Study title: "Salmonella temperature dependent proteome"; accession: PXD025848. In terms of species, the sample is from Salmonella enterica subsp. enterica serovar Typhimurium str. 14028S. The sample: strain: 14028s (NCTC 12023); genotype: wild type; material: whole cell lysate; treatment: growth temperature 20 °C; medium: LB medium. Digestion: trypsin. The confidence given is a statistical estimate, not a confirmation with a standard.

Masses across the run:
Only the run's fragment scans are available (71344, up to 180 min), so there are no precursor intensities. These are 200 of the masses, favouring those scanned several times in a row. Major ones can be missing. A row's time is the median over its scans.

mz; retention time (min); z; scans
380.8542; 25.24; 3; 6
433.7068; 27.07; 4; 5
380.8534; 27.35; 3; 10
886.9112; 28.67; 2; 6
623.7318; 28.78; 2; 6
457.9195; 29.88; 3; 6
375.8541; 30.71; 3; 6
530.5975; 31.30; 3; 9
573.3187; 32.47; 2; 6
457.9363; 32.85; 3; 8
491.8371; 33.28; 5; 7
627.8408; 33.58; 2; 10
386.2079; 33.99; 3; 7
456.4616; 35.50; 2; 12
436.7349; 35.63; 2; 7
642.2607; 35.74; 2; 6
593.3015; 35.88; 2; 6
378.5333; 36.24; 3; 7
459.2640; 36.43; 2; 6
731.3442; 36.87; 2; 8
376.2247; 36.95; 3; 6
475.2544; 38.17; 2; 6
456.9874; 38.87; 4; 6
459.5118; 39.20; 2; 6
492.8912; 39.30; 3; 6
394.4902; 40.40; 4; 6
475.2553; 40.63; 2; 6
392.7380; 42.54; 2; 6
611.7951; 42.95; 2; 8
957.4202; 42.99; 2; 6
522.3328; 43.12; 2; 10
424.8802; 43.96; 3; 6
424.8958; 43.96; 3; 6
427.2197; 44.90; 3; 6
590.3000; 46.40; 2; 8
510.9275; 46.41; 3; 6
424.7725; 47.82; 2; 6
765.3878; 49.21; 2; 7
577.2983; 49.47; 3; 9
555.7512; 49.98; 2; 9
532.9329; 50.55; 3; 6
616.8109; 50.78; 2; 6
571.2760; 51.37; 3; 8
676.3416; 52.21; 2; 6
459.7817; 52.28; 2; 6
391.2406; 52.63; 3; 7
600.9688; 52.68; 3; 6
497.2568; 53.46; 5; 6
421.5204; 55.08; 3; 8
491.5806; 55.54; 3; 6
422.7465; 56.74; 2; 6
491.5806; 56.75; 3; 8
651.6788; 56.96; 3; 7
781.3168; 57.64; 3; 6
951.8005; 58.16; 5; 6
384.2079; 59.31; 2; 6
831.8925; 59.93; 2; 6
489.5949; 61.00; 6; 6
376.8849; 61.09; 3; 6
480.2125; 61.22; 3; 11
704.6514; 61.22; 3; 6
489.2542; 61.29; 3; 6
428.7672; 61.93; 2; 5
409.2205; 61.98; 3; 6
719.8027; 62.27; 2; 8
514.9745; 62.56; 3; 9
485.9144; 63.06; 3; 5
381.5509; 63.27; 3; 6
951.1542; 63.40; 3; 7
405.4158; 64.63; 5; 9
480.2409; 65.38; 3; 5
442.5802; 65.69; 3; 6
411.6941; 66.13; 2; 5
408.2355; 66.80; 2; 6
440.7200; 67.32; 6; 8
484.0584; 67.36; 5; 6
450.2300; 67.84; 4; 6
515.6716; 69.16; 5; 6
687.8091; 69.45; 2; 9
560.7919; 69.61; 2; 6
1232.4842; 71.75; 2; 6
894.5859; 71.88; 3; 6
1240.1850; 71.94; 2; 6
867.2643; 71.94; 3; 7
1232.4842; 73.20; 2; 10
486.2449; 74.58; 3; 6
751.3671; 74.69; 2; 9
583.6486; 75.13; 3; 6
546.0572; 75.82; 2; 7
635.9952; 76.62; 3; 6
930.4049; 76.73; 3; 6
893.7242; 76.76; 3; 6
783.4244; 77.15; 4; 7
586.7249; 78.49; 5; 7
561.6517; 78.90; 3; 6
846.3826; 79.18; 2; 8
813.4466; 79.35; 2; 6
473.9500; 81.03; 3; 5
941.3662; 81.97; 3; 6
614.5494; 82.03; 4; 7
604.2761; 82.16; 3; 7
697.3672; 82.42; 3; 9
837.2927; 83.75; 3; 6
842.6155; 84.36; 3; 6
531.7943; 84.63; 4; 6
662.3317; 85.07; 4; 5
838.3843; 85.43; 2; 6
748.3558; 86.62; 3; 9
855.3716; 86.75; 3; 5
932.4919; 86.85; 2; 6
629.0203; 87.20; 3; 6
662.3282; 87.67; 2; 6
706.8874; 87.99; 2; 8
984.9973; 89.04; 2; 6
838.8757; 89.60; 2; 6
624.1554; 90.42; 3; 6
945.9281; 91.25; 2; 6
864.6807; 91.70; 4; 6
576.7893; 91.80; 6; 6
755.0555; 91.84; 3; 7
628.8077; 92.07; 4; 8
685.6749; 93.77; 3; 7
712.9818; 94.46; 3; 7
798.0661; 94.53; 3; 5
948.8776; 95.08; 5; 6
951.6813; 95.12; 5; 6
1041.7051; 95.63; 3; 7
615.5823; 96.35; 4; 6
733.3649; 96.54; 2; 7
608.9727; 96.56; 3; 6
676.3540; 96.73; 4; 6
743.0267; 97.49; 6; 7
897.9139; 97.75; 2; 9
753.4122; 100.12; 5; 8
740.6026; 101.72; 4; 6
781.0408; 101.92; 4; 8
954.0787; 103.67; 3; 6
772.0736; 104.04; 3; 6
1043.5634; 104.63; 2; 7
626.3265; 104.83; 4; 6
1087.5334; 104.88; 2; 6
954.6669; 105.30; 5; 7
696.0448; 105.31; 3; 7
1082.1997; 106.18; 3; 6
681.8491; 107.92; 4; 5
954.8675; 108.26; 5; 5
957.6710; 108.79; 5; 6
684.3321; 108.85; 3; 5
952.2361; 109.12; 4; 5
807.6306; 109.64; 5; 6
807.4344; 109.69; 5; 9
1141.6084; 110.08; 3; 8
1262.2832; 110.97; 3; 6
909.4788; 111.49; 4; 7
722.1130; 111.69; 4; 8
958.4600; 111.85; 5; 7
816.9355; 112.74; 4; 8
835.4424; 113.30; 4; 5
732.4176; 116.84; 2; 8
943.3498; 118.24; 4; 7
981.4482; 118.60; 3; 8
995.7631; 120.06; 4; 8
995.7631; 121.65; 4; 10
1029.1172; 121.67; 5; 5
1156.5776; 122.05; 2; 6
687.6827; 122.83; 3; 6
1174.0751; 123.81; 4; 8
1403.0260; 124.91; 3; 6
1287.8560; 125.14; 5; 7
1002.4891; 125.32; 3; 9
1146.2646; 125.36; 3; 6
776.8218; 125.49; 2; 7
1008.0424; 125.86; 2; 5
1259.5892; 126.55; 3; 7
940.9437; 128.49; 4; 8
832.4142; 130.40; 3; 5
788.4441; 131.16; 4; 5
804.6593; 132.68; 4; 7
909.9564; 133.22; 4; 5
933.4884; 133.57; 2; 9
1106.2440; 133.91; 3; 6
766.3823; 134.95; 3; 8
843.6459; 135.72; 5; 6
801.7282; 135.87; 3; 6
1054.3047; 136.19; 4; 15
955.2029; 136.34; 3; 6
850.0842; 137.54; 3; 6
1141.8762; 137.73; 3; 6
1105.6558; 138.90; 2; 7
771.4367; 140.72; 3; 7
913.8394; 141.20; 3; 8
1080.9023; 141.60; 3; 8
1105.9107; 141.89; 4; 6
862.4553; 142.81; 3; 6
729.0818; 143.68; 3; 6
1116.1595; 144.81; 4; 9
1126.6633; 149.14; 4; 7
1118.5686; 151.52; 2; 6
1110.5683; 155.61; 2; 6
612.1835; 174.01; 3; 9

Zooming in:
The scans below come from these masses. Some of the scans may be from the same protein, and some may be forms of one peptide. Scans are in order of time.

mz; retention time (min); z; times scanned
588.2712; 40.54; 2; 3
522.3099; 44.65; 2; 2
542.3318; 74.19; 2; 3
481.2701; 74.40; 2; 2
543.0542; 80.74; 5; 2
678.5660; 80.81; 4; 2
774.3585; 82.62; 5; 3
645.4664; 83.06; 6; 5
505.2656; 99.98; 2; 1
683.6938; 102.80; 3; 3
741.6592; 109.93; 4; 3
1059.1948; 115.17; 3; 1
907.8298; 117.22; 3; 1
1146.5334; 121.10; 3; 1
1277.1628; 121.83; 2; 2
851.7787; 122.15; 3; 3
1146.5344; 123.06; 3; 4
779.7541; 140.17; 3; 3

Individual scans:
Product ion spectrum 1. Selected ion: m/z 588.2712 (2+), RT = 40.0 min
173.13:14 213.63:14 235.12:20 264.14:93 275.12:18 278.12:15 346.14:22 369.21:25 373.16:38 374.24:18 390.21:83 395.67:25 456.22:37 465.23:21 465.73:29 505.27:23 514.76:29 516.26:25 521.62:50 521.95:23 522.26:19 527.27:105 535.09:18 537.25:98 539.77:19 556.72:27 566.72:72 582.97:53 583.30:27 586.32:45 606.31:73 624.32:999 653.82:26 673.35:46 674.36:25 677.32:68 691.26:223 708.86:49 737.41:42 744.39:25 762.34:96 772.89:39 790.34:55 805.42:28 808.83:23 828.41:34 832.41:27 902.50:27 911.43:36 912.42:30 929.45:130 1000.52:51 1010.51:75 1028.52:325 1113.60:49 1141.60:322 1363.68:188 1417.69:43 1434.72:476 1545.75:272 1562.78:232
Peaks accounted for: 374.24 = y4, 586.32 = y6 +PD, 673.35 = y7 +S, 744.39 = y8 +A
Best candidate: EGMNASPDGVAK
Match probability: 0.90

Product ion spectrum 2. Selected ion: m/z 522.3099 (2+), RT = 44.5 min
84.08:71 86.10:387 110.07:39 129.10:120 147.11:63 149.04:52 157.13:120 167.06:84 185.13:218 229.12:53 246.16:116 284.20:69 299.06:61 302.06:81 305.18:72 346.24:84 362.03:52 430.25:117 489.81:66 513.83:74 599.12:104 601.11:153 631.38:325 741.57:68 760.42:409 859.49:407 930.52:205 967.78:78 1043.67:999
Peaks accounted for: 147.11 = y1 +K, 346.24 = y3 +AK, 631.38 = y6 +GLD, 760.42 = y7 +E, 859.49 = y8 +V, 430.25 = y8^2, 930.52 = y9 +A, 185.13 = b2 +IA, 284.20 = b3 +V, 129.10 = y1-18, 157.13 = a2, 229.12 = internal VE, 84.08 = K-17 immonium, 86.10 = L/I immonium
Best candidate: IAVEGLDAKK
Match probability: 0.99

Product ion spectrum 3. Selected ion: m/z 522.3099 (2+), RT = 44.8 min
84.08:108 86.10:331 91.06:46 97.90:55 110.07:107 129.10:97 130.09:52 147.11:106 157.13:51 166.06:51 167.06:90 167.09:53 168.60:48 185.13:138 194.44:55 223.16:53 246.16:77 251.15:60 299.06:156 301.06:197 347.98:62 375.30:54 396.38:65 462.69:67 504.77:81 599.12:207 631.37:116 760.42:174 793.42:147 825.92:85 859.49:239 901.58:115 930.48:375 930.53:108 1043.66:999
The same precursor as scan 2 and at about the same time. Shared peaks include that scan's b2, y1, y7, y8 and y9.
Peaks accounted for: 147.11 = y1 +K, 760.42 = y7, 859.49 = y8 +V, 930.53 = y9 +A, 185.13 = b2 +IA, 129.10 = y1-18, 130.09 = y1-17, 157.13 = a2, 84.08 = K-17 immonium, 86.10 = L/I immonium
Best candidate: IAVEGLDAKK
Match probability: 0.99

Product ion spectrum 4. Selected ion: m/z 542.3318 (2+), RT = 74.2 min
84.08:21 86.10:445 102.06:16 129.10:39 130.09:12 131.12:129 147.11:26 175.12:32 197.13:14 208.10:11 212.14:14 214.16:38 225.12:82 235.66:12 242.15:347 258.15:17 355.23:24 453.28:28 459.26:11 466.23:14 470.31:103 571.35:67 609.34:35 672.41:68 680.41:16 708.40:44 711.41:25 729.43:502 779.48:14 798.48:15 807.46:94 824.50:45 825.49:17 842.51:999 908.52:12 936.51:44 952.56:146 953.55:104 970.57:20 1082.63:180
Peaks accounted for: 175.12 = y1 +R, 470.31 = y4 +PVV, 571.35 = y5 +T, 672.41 = y6 +T, 729.43 = y7 +G, 842.51 = y8 +L, 970.57 = y9 +Q, 242.15 = b2 +IQ, 355.23 = b3 +L, 453.28 = y4-17, 824.50 = y8-18, 825.49 = y8-17, 952.56 = y9-18, 953.55 = y9-17, 225.12 = b2-17, 214.16 = a2, 197.13 = internal PV, 86.10 = L/I immonium
Best candidate: IQLGTTPVVR
Match probability: 0.99

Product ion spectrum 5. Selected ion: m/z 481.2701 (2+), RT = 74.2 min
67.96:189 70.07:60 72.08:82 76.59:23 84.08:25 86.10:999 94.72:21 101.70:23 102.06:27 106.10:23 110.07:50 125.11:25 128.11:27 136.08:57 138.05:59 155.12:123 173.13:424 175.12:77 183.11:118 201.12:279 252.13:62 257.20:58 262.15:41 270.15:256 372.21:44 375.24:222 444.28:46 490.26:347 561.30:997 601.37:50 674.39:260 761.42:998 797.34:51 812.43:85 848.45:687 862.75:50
Peaks accounted for: 175.12 = y1 +R, 262.15 = y2 +S, 375.24 = y3 +L, 490.26 = y4 +D, 561.30 = y5 +A, 674.39 = y6 +L, 761.42 = y7 +S, 848.45 = y8 +S, 201.12 = b2 +LS, 372.21 = y7-18^2, 183.11 = b2-18, 270.15 = b3-18, 173.13 = a2, 86.10 = L/I immonium
Best candidate: LSSLADLSR
Match probability: 0.99

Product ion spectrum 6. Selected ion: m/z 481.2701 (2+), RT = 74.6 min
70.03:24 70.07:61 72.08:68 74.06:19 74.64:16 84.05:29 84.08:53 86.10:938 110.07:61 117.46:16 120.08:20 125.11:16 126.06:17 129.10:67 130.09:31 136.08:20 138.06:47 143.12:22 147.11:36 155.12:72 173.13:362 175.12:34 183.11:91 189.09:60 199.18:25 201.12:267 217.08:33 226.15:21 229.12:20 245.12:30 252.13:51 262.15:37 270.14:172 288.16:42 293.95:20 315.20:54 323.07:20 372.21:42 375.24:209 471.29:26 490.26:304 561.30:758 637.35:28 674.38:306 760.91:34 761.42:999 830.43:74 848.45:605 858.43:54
The same precursor as scan 5 and at about the same time. Recurring here: that scan's y1, y2, y3, y4, y5, y6, y7 and y8.
Peaks accounted for: 175.12 = y1 +R, 262.15 = y2 +S, 375.24 = y3 +L, 490.26 = y4 +D, 561.30 = y5 +A, 674.38 = y6 +L, 761.42 = y7 +S, 848.45 = y8 +S, 201.12 = b2 +LS, 288.16 = b3 +S, 245.12 = y2-17, 372.21 = y7-18^2, 830.43 = y8-18, 183.11 = b2-18, 270.14 = b3-18, 173.13 = a2, 229.12 = internal DL, 86.10 = L/I immonium
Best candidate: LSSLADLSR
Match probability: 0.99

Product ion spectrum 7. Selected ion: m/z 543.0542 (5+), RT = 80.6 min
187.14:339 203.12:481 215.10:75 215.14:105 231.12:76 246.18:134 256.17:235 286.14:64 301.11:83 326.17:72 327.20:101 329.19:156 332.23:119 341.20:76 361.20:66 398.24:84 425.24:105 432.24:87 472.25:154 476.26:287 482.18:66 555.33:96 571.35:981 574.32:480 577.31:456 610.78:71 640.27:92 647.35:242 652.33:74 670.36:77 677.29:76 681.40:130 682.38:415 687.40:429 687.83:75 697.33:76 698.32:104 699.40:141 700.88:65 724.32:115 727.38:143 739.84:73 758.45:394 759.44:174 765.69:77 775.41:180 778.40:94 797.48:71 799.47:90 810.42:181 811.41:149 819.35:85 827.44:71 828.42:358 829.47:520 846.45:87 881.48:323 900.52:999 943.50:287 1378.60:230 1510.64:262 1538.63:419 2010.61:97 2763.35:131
Peaks accounted for: 332.23 = y3 +KGK, 647.35 = y5 +WE, 775.41 = y6 +Q, 846.45 = y7 +A, 943.50 = y8 +P, 472.25 = y8^2, 687.83 = y12^2, 765.69 = y19^3, 231.12 = b2 +MV, 203.12 = a2
Best candidate: MVDALQFHEEHGDVC(+57.02)PAQWEKGK
Match probability: 0.90
Likely also present: ALAAALGQIEK, 2+, precursor 542.82. Ions: 256.17 = b3, 327.20 = b4, 398.24 = b5, 574.32 = y5, 687.40 = y6, 829.47 = y8, 900.52 = y9

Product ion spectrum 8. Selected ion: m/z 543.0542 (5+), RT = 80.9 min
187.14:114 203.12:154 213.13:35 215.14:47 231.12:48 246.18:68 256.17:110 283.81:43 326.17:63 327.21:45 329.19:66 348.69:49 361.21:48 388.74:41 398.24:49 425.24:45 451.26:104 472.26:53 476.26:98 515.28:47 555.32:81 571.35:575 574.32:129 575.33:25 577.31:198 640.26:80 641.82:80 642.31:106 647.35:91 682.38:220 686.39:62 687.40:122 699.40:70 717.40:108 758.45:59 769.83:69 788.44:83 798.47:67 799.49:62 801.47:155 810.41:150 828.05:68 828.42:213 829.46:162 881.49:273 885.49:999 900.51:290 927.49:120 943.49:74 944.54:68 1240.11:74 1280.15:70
The same precursor as scan 7 and at about the same time. Shared peaks include that scan's b2, y5, y8 and y8^2.
Peaks accounted for: 647.35 = y5, 943.49 = y8 +PAQ, 472.26 = y8^2, 231.12 = b2 +MV, 828.42 = y7-18, 203.12 = a2
Best candidate: MVDALQFHEEHGDVC(+57.02)PAQWEKGK
Match probability: 0.60
Likely also present: ALAAALGQIEK, 2+, precursor 542.82. Ions: 256.17 = b3, 398.24 = b5, 574.32 = y5, 687.40 = y6, 900.51 = y9

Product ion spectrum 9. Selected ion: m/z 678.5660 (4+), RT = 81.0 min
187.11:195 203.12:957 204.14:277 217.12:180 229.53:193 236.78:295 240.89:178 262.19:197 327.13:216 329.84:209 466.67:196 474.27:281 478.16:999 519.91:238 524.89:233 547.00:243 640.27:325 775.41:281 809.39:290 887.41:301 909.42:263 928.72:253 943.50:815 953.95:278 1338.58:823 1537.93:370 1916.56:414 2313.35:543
Peaks accounted for: 204.14 = y2 +GK, 775.41 = y6, 943.50 = y8 +PA, 953.95 = y16^2, 187.11 = y2-17, 203.12 = a2
Best candidate: MVDALQFHEEHGDVC(+57.02)PAQWEKGK
Match probability: 0.60

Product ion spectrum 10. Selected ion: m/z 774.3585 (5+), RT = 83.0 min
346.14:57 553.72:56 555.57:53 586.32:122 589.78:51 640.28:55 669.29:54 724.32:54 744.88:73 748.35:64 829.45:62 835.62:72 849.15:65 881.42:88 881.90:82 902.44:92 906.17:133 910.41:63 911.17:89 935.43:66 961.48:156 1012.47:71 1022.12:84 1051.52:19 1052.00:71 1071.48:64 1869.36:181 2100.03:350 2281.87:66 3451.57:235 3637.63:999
Peaks accounted for: 586.32 = y6, 744.88 = y15^2, 902.44 = y17^2 +WE, 2100.03 = y20 +PAQ, 3451.57 = y31, 3637.63 = y33 +DA, 346.14 = b3 +MVD, 1071.48 = b9, 669.29 = b11^2 +EH
Best candidate: MVDALQFHEEHGDVC(+57.02)PAQWEKGKEGMNASPDGVAK
Match probability: 0.90

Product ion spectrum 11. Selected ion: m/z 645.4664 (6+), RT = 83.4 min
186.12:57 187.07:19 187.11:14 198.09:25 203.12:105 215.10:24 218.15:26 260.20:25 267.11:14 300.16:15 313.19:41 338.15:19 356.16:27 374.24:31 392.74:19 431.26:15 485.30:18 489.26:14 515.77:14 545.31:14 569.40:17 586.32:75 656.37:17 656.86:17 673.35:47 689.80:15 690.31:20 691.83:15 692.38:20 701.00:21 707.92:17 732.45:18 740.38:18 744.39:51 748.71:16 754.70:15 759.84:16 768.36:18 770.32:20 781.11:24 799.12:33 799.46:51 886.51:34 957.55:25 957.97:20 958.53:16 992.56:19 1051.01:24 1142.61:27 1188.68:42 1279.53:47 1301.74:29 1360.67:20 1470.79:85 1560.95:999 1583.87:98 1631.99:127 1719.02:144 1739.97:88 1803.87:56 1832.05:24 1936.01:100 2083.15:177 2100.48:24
Relative to scan 1, this peptide measures about 2692.23 Da heavier. Recurring here: scan 1's y4, y6, y7 and y8.
Peaks accounted for: 218.15 = y2 +AK, 374.24 = y4 +GV, 489.26 = y5 +D, 586.32 = y6 +P, 673.35 = y7 +S, 744.39 = y8 +A, 1360.67 = y14, 1803.87 = y17 +WEK, 957.97 = y18-17^2, 203.12 = a2
Best candidate: MVDALQFHEEHGDVC(+57.02)PAQWEKGKEGMNASPDGVAK
Match probability: 0.60
Likely also present: GKPSKPFVGVLSAGINAASPNKELAK, 4+, precursor 645.87. Ions: 186.12 = b2, 799.46 = y7, 1142.61 = y11, 1470.79 = y15, 1583.87 = y16, 1739.97 = y18, 2083.15 = y21

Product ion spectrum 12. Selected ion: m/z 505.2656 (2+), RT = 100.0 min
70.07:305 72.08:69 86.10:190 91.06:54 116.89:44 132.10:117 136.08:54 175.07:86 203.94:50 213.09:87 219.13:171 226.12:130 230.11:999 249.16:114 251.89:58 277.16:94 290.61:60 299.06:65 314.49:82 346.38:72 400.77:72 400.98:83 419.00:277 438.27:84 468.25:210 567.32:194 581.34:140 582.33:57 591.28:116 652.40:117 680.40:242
Peaks accounted for: 132.10 = y1 +L, 219.13 = y2 +S, 277.16 = b2 +YL, 591.28 = b5 +AEN, 249.16 = a2, 86.10 = L/I immonium, 136.08 = Y immonium
Best candidate: YLAENISSL
Match probability: 0.99

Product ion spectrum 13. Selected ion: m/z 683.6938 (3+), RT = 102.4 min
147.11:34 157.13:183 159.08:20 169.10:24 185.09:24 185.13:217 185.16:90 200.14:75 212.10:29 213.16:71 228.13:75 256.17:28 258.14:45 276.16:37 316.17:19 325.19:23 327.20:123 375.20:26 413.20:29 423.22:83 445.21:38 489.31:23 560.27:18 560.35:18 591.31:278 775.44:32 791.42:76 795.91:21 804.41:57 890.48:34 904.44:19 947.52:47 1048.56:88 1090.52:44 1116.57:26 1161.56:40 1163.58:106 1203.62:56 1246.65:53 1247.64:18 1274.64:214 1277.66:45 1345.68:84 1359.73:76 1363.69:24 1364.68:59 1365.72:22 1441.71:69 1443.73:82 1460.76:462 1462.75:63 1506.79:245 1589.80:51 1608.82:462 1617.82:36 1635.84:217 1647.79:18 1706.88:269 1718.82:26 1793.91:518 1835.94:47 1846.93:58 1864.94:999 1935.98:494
Peaks accounted for: 147.11 = y1 +K, 276.16 = y2 +E, 423.22 = y3 +F, 591.31 = y5 +PA, 775.44 = y7 +AL, 1246.65 = y11, 1359.73 = y12 +I, 1506.79 = y13 +F, 1635.84 = y14 +E, 1706.88 = y15 +A, 1793.91 = y16 +S, 1864.94 = y17 +A, 1935.98 = y18 +A, 185.13 = b2 +LA, 256.17 = b3 +A, 1274.64 = b12, 1345.68 = b13 +A, 258.14 = y2-18, 1617.82 = y14-18, 1846.93 = y17-18, 325.19 = b4-18, 157.13 = a2, 159.08 = internal AS, 169.10 = internal PA, 316.17 = internal PAF, 445.21 = internal PAFE
Best candidate: LAASAEFIERADALPAFEK
Match probability: 0.99
Likely also present: VLNIFPSIDTGVC(+57.02)AASVRK, 3+, precursor 683.04. Ions: 213.16 = b2, 327.20 = b3, 489.31 = y4, 560.35 = y5, 791.42 = y7, 947.52 = y9, 1048.56 = y10, 1163.58 = y11, 1363.69 = y13, 1460.76 = y14

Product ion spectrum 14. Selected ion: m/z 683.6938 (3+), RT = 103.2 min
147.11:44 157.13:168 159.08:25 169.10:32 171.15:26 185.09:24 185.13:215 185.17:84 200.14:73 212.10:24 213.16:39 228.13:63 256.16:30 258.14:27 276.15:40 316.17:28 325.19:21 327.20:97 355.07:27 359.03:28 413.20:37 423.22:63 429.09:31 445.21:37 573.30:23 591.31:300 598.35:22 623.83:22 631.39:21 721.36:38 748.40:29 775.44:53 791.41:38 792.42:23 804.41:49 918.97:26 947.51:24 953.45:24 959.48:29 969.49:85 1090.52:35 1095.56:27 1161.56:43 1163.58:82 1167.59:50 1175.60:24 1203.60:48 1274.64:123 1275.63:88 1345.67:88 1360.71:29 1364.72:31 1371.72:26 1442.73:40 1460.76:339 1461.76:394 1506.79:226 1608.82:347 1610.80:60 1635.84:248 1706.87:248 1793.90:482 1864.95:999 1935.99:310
Same precursor as scan 13. The peaks in common include that scan's y5, y7, y13, y14, y15, y16, y17 and y18.
Peaks accounted for: 147.11 = y1 +K, 276.15 = y2 +E, 423.22 = y3 +F, 591.31 = y5 +PA, 775.44 = y7 +AL, 623.83 = y11^2, 1506.79 = y13 +FI, 1635.84 = y14 +E, 1706.87 = y15 +A, 1793.90 = y16 +S, 1864.95 = y17 +A, 1935.99 = y18 +A, 185.13 = b2 +LA, 256.16 = b3 +A, 1274.64 = b12, 1345.67 = b13 +A, 258.14 = y2-18, 573.30 = y5-18, 325.19 = b4-18, 721.36 = b14-17^2, 1608.82 = b16-18, 157.13 = a2, 159.08 = internal AS, 169.10 = internal PA, 316.17 = internal PAF, 445.21 = internal PAFE
Best candidate: LAASAEFIERADALPAFEK
Match probability: 0.99
Likely also present: VLNIFPSIDTGVC(+57.02)AASVRK, 3+, precursor 683.04. Ions: 213.16 = b2, 327.20 = b3, 631.39 = y6, 947.51 = y9, 1163.58 = y11, 1460.76 = y14

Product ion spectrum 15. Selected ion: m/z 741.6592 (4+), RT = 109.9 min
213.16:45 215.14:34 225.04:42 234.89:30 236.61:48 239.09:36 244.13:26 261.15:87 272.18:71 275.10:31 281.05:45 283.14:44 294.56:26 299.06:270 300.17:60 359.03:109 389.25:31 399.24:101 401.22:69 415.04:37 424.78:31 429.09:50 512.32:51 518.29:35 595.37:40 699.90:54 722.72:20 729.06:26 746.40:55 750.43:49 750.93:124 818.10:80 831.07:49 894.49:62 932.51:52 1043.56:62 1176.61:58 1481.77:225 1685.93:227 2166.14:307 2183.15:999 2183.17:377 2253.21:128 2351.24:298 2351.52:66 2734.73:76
Peaks accounted for: 261.15 = y2 +NK, 389.25 = y3 +K, 518.29 = y4 +E, 699.90 = y12^2, 750.43 = y13^2 +T, 1685.93 = y14 +W, 1043.56 = y18^2, 2183.15 = y19 +P, 2351.24 = y21 +PA, 818.10 = y22^3 +T, 213.16 = b2 +LV, 399.24 = b3 +W, 512.32 = b4 +L, 244.13 = y2-17, 2166.14 = y19-17, 595.37 = b5-18, 215.14 = internal LT, 272.18 = internal WL-28, 283.14 = internal PAN, 300.17 = internal WL, 401.22 = internal WLT
Best candidate: LVWLTPAPANNTWTIAIRQDIAEKNK
Match probability: 0.90

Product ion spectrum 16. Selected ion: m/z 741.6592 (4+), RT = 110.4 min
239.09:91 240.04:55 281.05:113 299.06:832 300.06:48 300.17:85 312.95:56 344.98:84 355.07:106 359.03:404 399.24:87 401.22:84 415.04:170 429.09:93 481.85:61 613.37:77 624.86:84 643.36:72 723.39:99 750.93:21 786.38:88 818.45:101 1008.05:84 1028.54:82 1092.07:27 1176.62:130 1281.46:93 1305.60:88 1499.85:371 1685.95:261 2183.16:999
Same precursor as scan 15. Shared peaks include scan 15's b3, y14 and y19.
Peaks accounted for: 643.36 = y11^2, 1499.85 = y13 +TI, 1685.95 = y14 +W, 1008.05 = y17^2 +NNT, 2183.16 = y19 +PA, 1092.07 = y19^2, 399.24 = b3 +LVW, 613.37 = b5 +LT, 401.22 = internal WLT
Best candidate: LVWLTPAPANNTWTIAIRQDIAEKNK
Match probability: 0.90

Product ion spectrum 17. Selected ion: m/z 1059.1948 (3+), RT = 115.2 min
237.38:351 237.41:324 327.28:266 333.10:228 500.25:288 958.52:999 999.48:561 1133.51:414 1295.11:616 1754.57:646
Peaks accounted for: 958.52 = y9, 999.48 = b11
Best candidate: AAAQQTSGVNAAMAYGTDGPVAALGLQTLSDPK at M+1
Match probability: 0.55

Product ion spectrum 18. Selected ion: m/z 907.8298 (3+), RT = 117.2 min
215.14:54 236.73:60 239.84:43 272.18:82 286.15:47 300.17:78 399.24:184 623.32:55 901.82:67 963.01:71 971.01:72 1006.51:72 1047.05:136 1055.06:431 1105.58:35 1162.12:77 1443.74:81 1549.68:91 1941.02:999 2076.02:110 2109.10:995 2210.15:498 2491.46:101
Against scan 15, this peptide measures about 242.14 Da lighter. Shared peaks include scan 15's b3. Moved by the same mass: that scan's y19 to 1941.02 (y17 here), y21 to 2109.10 (y19 here).
Peaks accounted for: 1941.02 = y17, 971.01 = y17^2, 2109.10 = y19 +PA, 1055.06 = y19^2, 2210.15 = y20 +T, 1105.58 = y20^2, 1162.12 = y21^2 +L, 399.24 = b3 +LVW, 901.82 = precursor-18^3, 215.14 = internal LT, 272.18 = internal WL-28, 286.15 = internal VW, 300.17 = internal WL
Best candidate: LVWLTPAPANNTWTIAIRQDIAEK
Match probability: 0.60

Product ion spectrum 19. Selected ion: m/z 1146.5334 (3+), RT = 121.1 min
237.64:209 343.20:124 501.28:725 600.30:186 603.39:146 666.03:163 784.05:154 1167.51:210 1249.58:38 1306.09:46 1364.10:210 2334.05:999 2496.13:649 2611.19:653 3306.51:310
Peaks accounted for: 501.28 = y4, 1249.58 = y10, 2334.05 = y20, 1167.51 = y20^2, 343.20 = b4, 600.30 = b7 +AGE
Best candidate: GAITAGELDIYPEYTGN(+0.98)GAFFFKDENDPAWK
Match probability: 0.55

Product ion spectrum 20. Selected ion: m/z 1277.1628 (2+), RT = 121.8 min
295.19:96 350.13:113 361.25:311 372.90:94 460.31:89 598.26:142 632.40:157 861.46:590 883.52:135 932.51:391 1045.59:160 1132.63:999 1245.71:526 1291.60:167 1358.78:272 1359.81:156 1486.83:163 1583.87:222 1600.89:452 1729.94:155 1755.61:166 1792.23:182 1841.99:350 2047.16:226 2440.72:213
Peaks accounted for: 361.25 = y3 +TIK, 460.31 = y4 +V, 632.40 = y6 +TA, 861.46 = y9 +GGD, 932.51 = y10 +A, 1045.59 = y11 +L, 1132.63 = y12 +S, 1245.71 = y13 +L, 1358.78 = y14 +L, 1486.83 = y15 +Q, 1600.89 = y16 +N, 350.13 = b3 +AYD, 598.26 = b5 +FT, 1583.87 = y16-17, 1291.60 = b11-17
Best candidate: AYDFTLNQNQLLSLAGGDTAVTIK
Match probability: 0.99

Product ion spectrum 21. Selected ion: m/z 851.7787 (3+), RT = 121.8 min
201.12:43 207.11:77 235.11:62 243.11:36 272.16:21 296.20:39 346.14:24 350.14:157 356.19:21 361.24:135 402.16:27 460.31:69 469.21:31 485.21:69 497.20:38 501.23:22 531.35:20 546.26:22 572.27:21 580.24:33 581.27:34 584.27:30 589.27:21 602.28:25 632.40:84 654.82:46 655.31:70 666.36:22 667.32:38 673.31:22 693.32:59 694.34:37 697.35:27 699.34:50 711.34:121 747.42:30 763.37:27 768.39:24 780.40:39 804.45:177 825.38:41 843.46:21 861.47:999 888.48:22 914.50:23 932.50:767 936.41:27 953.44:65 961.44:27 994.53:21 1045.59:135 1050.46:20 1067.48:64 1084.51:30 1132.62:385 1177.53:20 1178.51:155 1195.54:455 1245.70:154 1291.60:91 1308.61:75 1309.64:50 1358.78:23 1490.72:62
Same neutral mass as scan 20, at another charge and at about the same time. The peaks in common include scan 20's y4, y6, y9, y10, y11, y12, y13 and y14.
Peaks accounted for: 361.24 = y3 +TIK, 460.31 = y4 +V, 531.35 = y5 +A, 632.40 = y6 +T, 747.42 = y7 +D, 804.45 = y8 +G, 861.47 = y9 +G, 932.50 = y10 +A, 1045.59 = y11 +L, 1132.62 = y12 +S, 1245.70 = y13 +L, 1358.78 = y14 +L, 235.11 = b2 +AY, 350.14 = b3 +D, 497.20 = b4 +F, 711.34 = b6 +TL, 825.38 = b7 +N, 953.44 = b8 +Q, 1067.48 = b9 +N, 1195.54 = b10 +Q, 1308.61 = b11 +L, 843.46 = y9-18, 914.50 = y10-18, 580.24 = b5-18, 693.32 = b6-18, 936.41 = b8-17, 1050.46 = b9-17, 1177.53 = b10-18, 1178.51 = b10-17, 1291.60 = b11-17, 1490.72 = b13-18, 207.11 = a2, 469.21 = a4, 201.12 = internal LS, 243.11 = internal NQ, 272.16 = internal SLA, 356.19 = internal LNQ, 485.21 = internal NQNQ
Best candidate: AYDFTLNQNQLLSLAGGDTAVTIK
Match probability: 0.99

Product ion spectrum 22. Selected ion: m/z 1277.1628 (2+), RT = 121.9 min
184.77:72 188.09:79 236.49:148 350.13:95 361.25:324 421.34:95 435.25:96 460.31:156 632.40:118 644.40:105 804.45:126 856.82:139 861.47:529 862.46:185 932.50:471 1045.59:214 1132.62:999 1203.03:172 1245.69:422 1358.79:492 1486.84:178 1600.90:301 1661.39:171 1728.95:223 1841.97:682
Same precursor as scan 20 and at about the same time. Shared peaks include scan 20's y9, y10, y11, y12, y13, y14, y15 and y16.
Peaks accounted for: 361.25 = y3 +TIK, 460.31 = y4 +V, 632.40 = y6 +TA, 804.45 = y8 +GD, 861.47 = y9 +G, 932.50 = y10 +A, 1045.59 = y11 +L, 1132.62 = y12 +S, 1245.69 = y13 +L, 1358.79 = y14 +L, 1486.84 = y15 +Q, 1600.90 = y16 +N, 1728.95 = y17 +Q, 350.13 = b3 +AYD
Best candidate: AYDFTLNQNQLLSLAGGDTAVTIK
Match probability: 0.99

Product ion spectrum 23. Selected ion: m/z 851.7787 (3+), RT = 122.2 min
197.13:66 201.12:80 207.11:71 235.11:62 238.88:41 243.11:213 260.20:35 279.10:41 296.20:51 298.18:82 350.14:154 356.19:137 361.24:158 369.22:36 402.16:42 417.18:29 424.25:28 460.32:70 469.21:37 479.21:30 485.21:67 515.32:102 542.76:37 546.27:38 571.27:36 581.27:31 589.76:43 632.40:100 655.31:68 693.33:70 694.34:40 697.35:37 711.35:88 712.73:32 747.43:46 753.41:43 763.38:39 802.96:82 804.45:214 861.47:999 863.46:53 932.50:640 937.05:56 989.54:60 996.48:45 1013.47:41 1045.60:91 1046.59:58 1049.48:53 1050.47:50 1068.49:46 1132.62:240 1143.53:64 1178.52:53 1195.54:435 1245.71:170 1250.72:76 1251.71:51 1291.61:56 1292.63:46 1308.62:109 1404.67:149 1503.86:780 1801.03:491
The same precursor as scan 21 and at about the same time. Shared peaks include that scan's y6, y7, y8, y9, y10, y11, y12 and y13.
Peaks accounted for: 260.20 = y2 +IK, 361.24 = y3 +T, 460.32 = y4 +V, 632.40 = y6 +TA, 747.43 = y7 +D, 804.45 = y8 +G, 861.47 = y9 +G, 932.50 = y10 +A, 1045.60 = y11 +L, 1132.62 = y12 +S, 1245.71 = y13 +L, 235.11 = b2 +AY, 350.14 = b3 +D, 1195.54 = b10, 1308.62 = b11 +L, 693.33 = b6-18, 1049.48 = b9-18, 1050.47 = b9-17, 1178.52 = b10-17, 1291.61 = b11-17, 1404.67 = b12-17, 207.11 = a2, 201.12 = internal LS, 243.11 = internal NQ, 279.10 = internal YD, 356.19 = internal LNQ, 485.21 = internal NQNQ
Best candidate: AYDFTLNQNQLLSLAGGDTAVTIK
Match probability: 0.99

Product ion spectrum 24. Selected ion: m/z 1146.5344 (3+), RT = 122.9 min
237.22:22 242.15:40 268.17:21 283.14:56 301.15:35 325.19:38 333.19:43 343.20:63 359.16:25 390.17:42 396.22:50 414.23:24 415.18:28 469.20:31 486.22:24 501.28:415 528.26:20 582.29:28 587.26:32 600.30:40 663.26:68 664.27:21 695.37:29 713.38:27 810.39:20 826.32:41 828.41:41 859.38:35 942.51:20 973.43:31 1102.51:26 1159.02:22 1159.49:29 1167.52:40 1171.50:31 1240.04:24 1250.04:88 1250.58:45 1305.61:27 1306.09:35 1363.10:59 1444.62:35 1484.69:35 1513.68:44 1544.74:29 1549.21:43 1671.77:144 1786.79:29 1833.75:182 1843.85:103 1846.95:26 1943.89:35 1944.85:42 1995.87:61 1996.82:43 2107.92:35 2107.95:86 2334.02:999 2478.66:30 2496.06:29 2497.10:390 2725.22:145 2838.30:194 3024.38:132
Peaks accounted for: 333.19 = y2 +WK, 501.28 = y4 +PA, 859.38 = y7 +END, 1102.51 = y9 +KD, 1671.77 = y14, 1786.79 = y15 +N(+0.98), 1843.85 = y16 +G, 1944.85 = y17 +T, 2107.95 = y18 +Y, 2334.02 = y20 +PE, 1167.52 = y20^2, 2497.10 = y21 +Y, 1305.61 = y22^2 +I, 2725.22 = y23 +D, 1363.10 = y23^2, 2838.30 = y24 +L, 3024.38 = y26 +GE, 242.15 = b3 +GAI, 343.20 = b4 +T, 414.23 = b5 +A, 600.30 = b7 +GE, 713.38 = b8 +L, 828.41 = b9 +D, 1159.02 = y20-17^2, 1240.04 = y21-18^2, 325.19 = b4-18, 396.22 = b5-18, 582.29 = b7-18, 695.37 = b8-18, 810.39 = b9-18, 359.16 = internal TAGE, 390.17 = internal YPE, 415.18 = internal GELD, 663.26 = internal PEYTGN(+0.98)
Best candidate: GAITAGELDIYPEYTGN(+0.98)GAFFFKDENDPAWK
Match probability: 0.95

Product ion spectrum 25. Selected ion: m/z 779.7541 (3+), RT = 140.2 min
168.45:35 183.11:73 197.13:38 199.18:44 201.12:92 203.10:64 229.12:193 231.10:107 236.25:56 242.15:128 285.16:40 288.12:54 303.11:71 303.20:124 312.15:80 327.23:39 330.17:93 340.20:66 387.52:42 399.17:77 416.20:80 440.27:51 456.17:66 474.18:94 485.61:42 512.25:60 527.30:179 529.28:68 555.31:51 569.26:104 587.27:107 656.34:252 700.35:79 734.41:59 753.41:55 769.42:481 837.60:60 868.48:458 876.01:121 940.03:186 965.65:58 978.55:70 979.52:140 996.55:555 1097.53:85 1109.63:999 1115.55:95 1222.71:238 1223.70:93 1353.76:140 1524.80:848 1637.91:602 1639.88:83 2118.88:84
Peaks accounted for: 303.20 = y3 +GVK, 440.27 = y4 +H, 527.30 = y5 +S, 656.34 = y6 +E, 769.42 = y7 +L, 868.48 = y8 +V, 996.55 = y9 +Q, 1109.63 = y10 +L, 555.31 = y10^2, 1222.71 = y11 +I, 1353.76 = y12 +M, 734.41 = y13^2 +N, 1524.80 = y14 +G, 1637.91 = y15 +L, 876.01 = y16^2 +L, 940.03 = y18^2 +GA, 229.12 = b2 +ID, 330.17 = b3 +T, 587.27 = b6 +EGA, 700.35 = b7 +L, 1115.55 = b11, 978.55 = y9-18, 979.52 = y9-17, 312.15 = b3-18, 569.26 = b6-18, 1097.53 = b11-18, 201.12 = a2, 203.10 = internal TE-28, 231.10 = internal TE, 242.15 = internal LQ, 285.16 = internal LGN, 288.12 = internal TEG, 303.11 = internal GNM, 416.20 = internal LGNM
Best candidate: IDTEGALLGNMILQVLESHGVK
Match probability: 0.99

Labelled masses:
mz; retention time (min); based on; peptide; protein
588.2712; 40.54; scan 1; EGMNASPDGVAK; Alkyl hydroperoxide reductase protein C22 (A0A0F6AXM4)
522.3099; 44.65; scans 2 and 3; IAVEGLDAKK; yehZ
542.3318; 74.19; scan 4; IQLGTTPVVR; yehZ
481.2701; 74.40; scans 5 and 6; LSSLADLSR; yehZ
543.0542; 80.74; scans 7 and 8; MVDALQFHEEHGDVC(+57.02)PAQWEKGK; Alkyl hydroperoxide reductase protein C22 (A0A0F6AXM4)
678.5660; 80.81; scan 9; MVDALQFHEEHGDVC(+57.02)PAQWEKGK (uncertain); Alkyl hydroperoxide reductase protein C22 (A0A0F6AXM4), if the peptide is right
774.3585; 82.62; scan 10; MVDALQFHEEHGDVC(+57.02)PAQWEKGKEGMNASPDGVAK; Alkyl hydroperoxide reductase protein C22 (A0A0F6AXM4)
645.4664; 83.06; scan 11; MVDALQFHEEHGDVC(+57.02)PAQWEKGKEGMNASPDGVAK (uncertain); Alkyl hydroperoxide reductase protein C22 (A0A0F6AXM4), if the peptide is right
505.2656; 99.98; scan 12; YLAENISSL; Alkyl hydroperoxide reductase protein C22 (A0A0F6AXM4)
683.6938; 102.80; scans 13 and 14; LAASAEFIERADALPAFEK; yehZ
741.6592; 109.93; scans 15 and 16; LVWLTPAPANNTWTIAIRQDIAEKNK; yehZ
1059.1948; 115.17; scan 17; AAAQQTSGVNAAMAYGTDGPVAALGLQTLSDPK at M+1 (uncertain); yehZ, if the peptide is right
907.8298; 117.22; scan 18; LVWLTPAPANNTWTIAIRQDIAEK (uncertain); yehZ, if the peptide is right
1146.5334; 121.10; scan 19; GAITAGELDIYPEYTGN(+0.98)GAFFFKDENDPAWK (uncertain); yehZ, if the peptide is right
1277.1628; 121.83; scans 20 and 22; AYDFTLNQNQLLSLAGGDTAVTIK; yehZ
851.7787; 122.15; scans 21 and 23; AYDFTLNQNQLLSLAGGDTAVTIK; yehZ
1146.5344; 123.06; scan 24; GAITAGELDIYPEYTGN(+0.98)GAFFFKDENDPAWK; yehZ
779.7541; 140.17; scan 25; IDTEGALLGNMILQVLESHGVK; yehZ

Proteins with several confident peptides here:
- Scans 1, 7, 10 and 12: 4 peptides of Alkyl hydroperoxide reductase protein C22 (STM14_0476, A0A0F6AXM4). These scans cover residues 157-200 of its 200 residues. Scans 8, 9 and 11 may belong here too.
- Scans 2, 3, 4, 5, 6, 13, 14, 15, 16, 20, 21, 22, 23, 24 and 25: 8 peptides of Transport protein (yehZ, A0A0F6B3M2). These scans cover residues 33-54, 59-99, 118-152, 162-204 and 283-292 of its 305 residues. Scans 17, 18 and 19 may belong here too.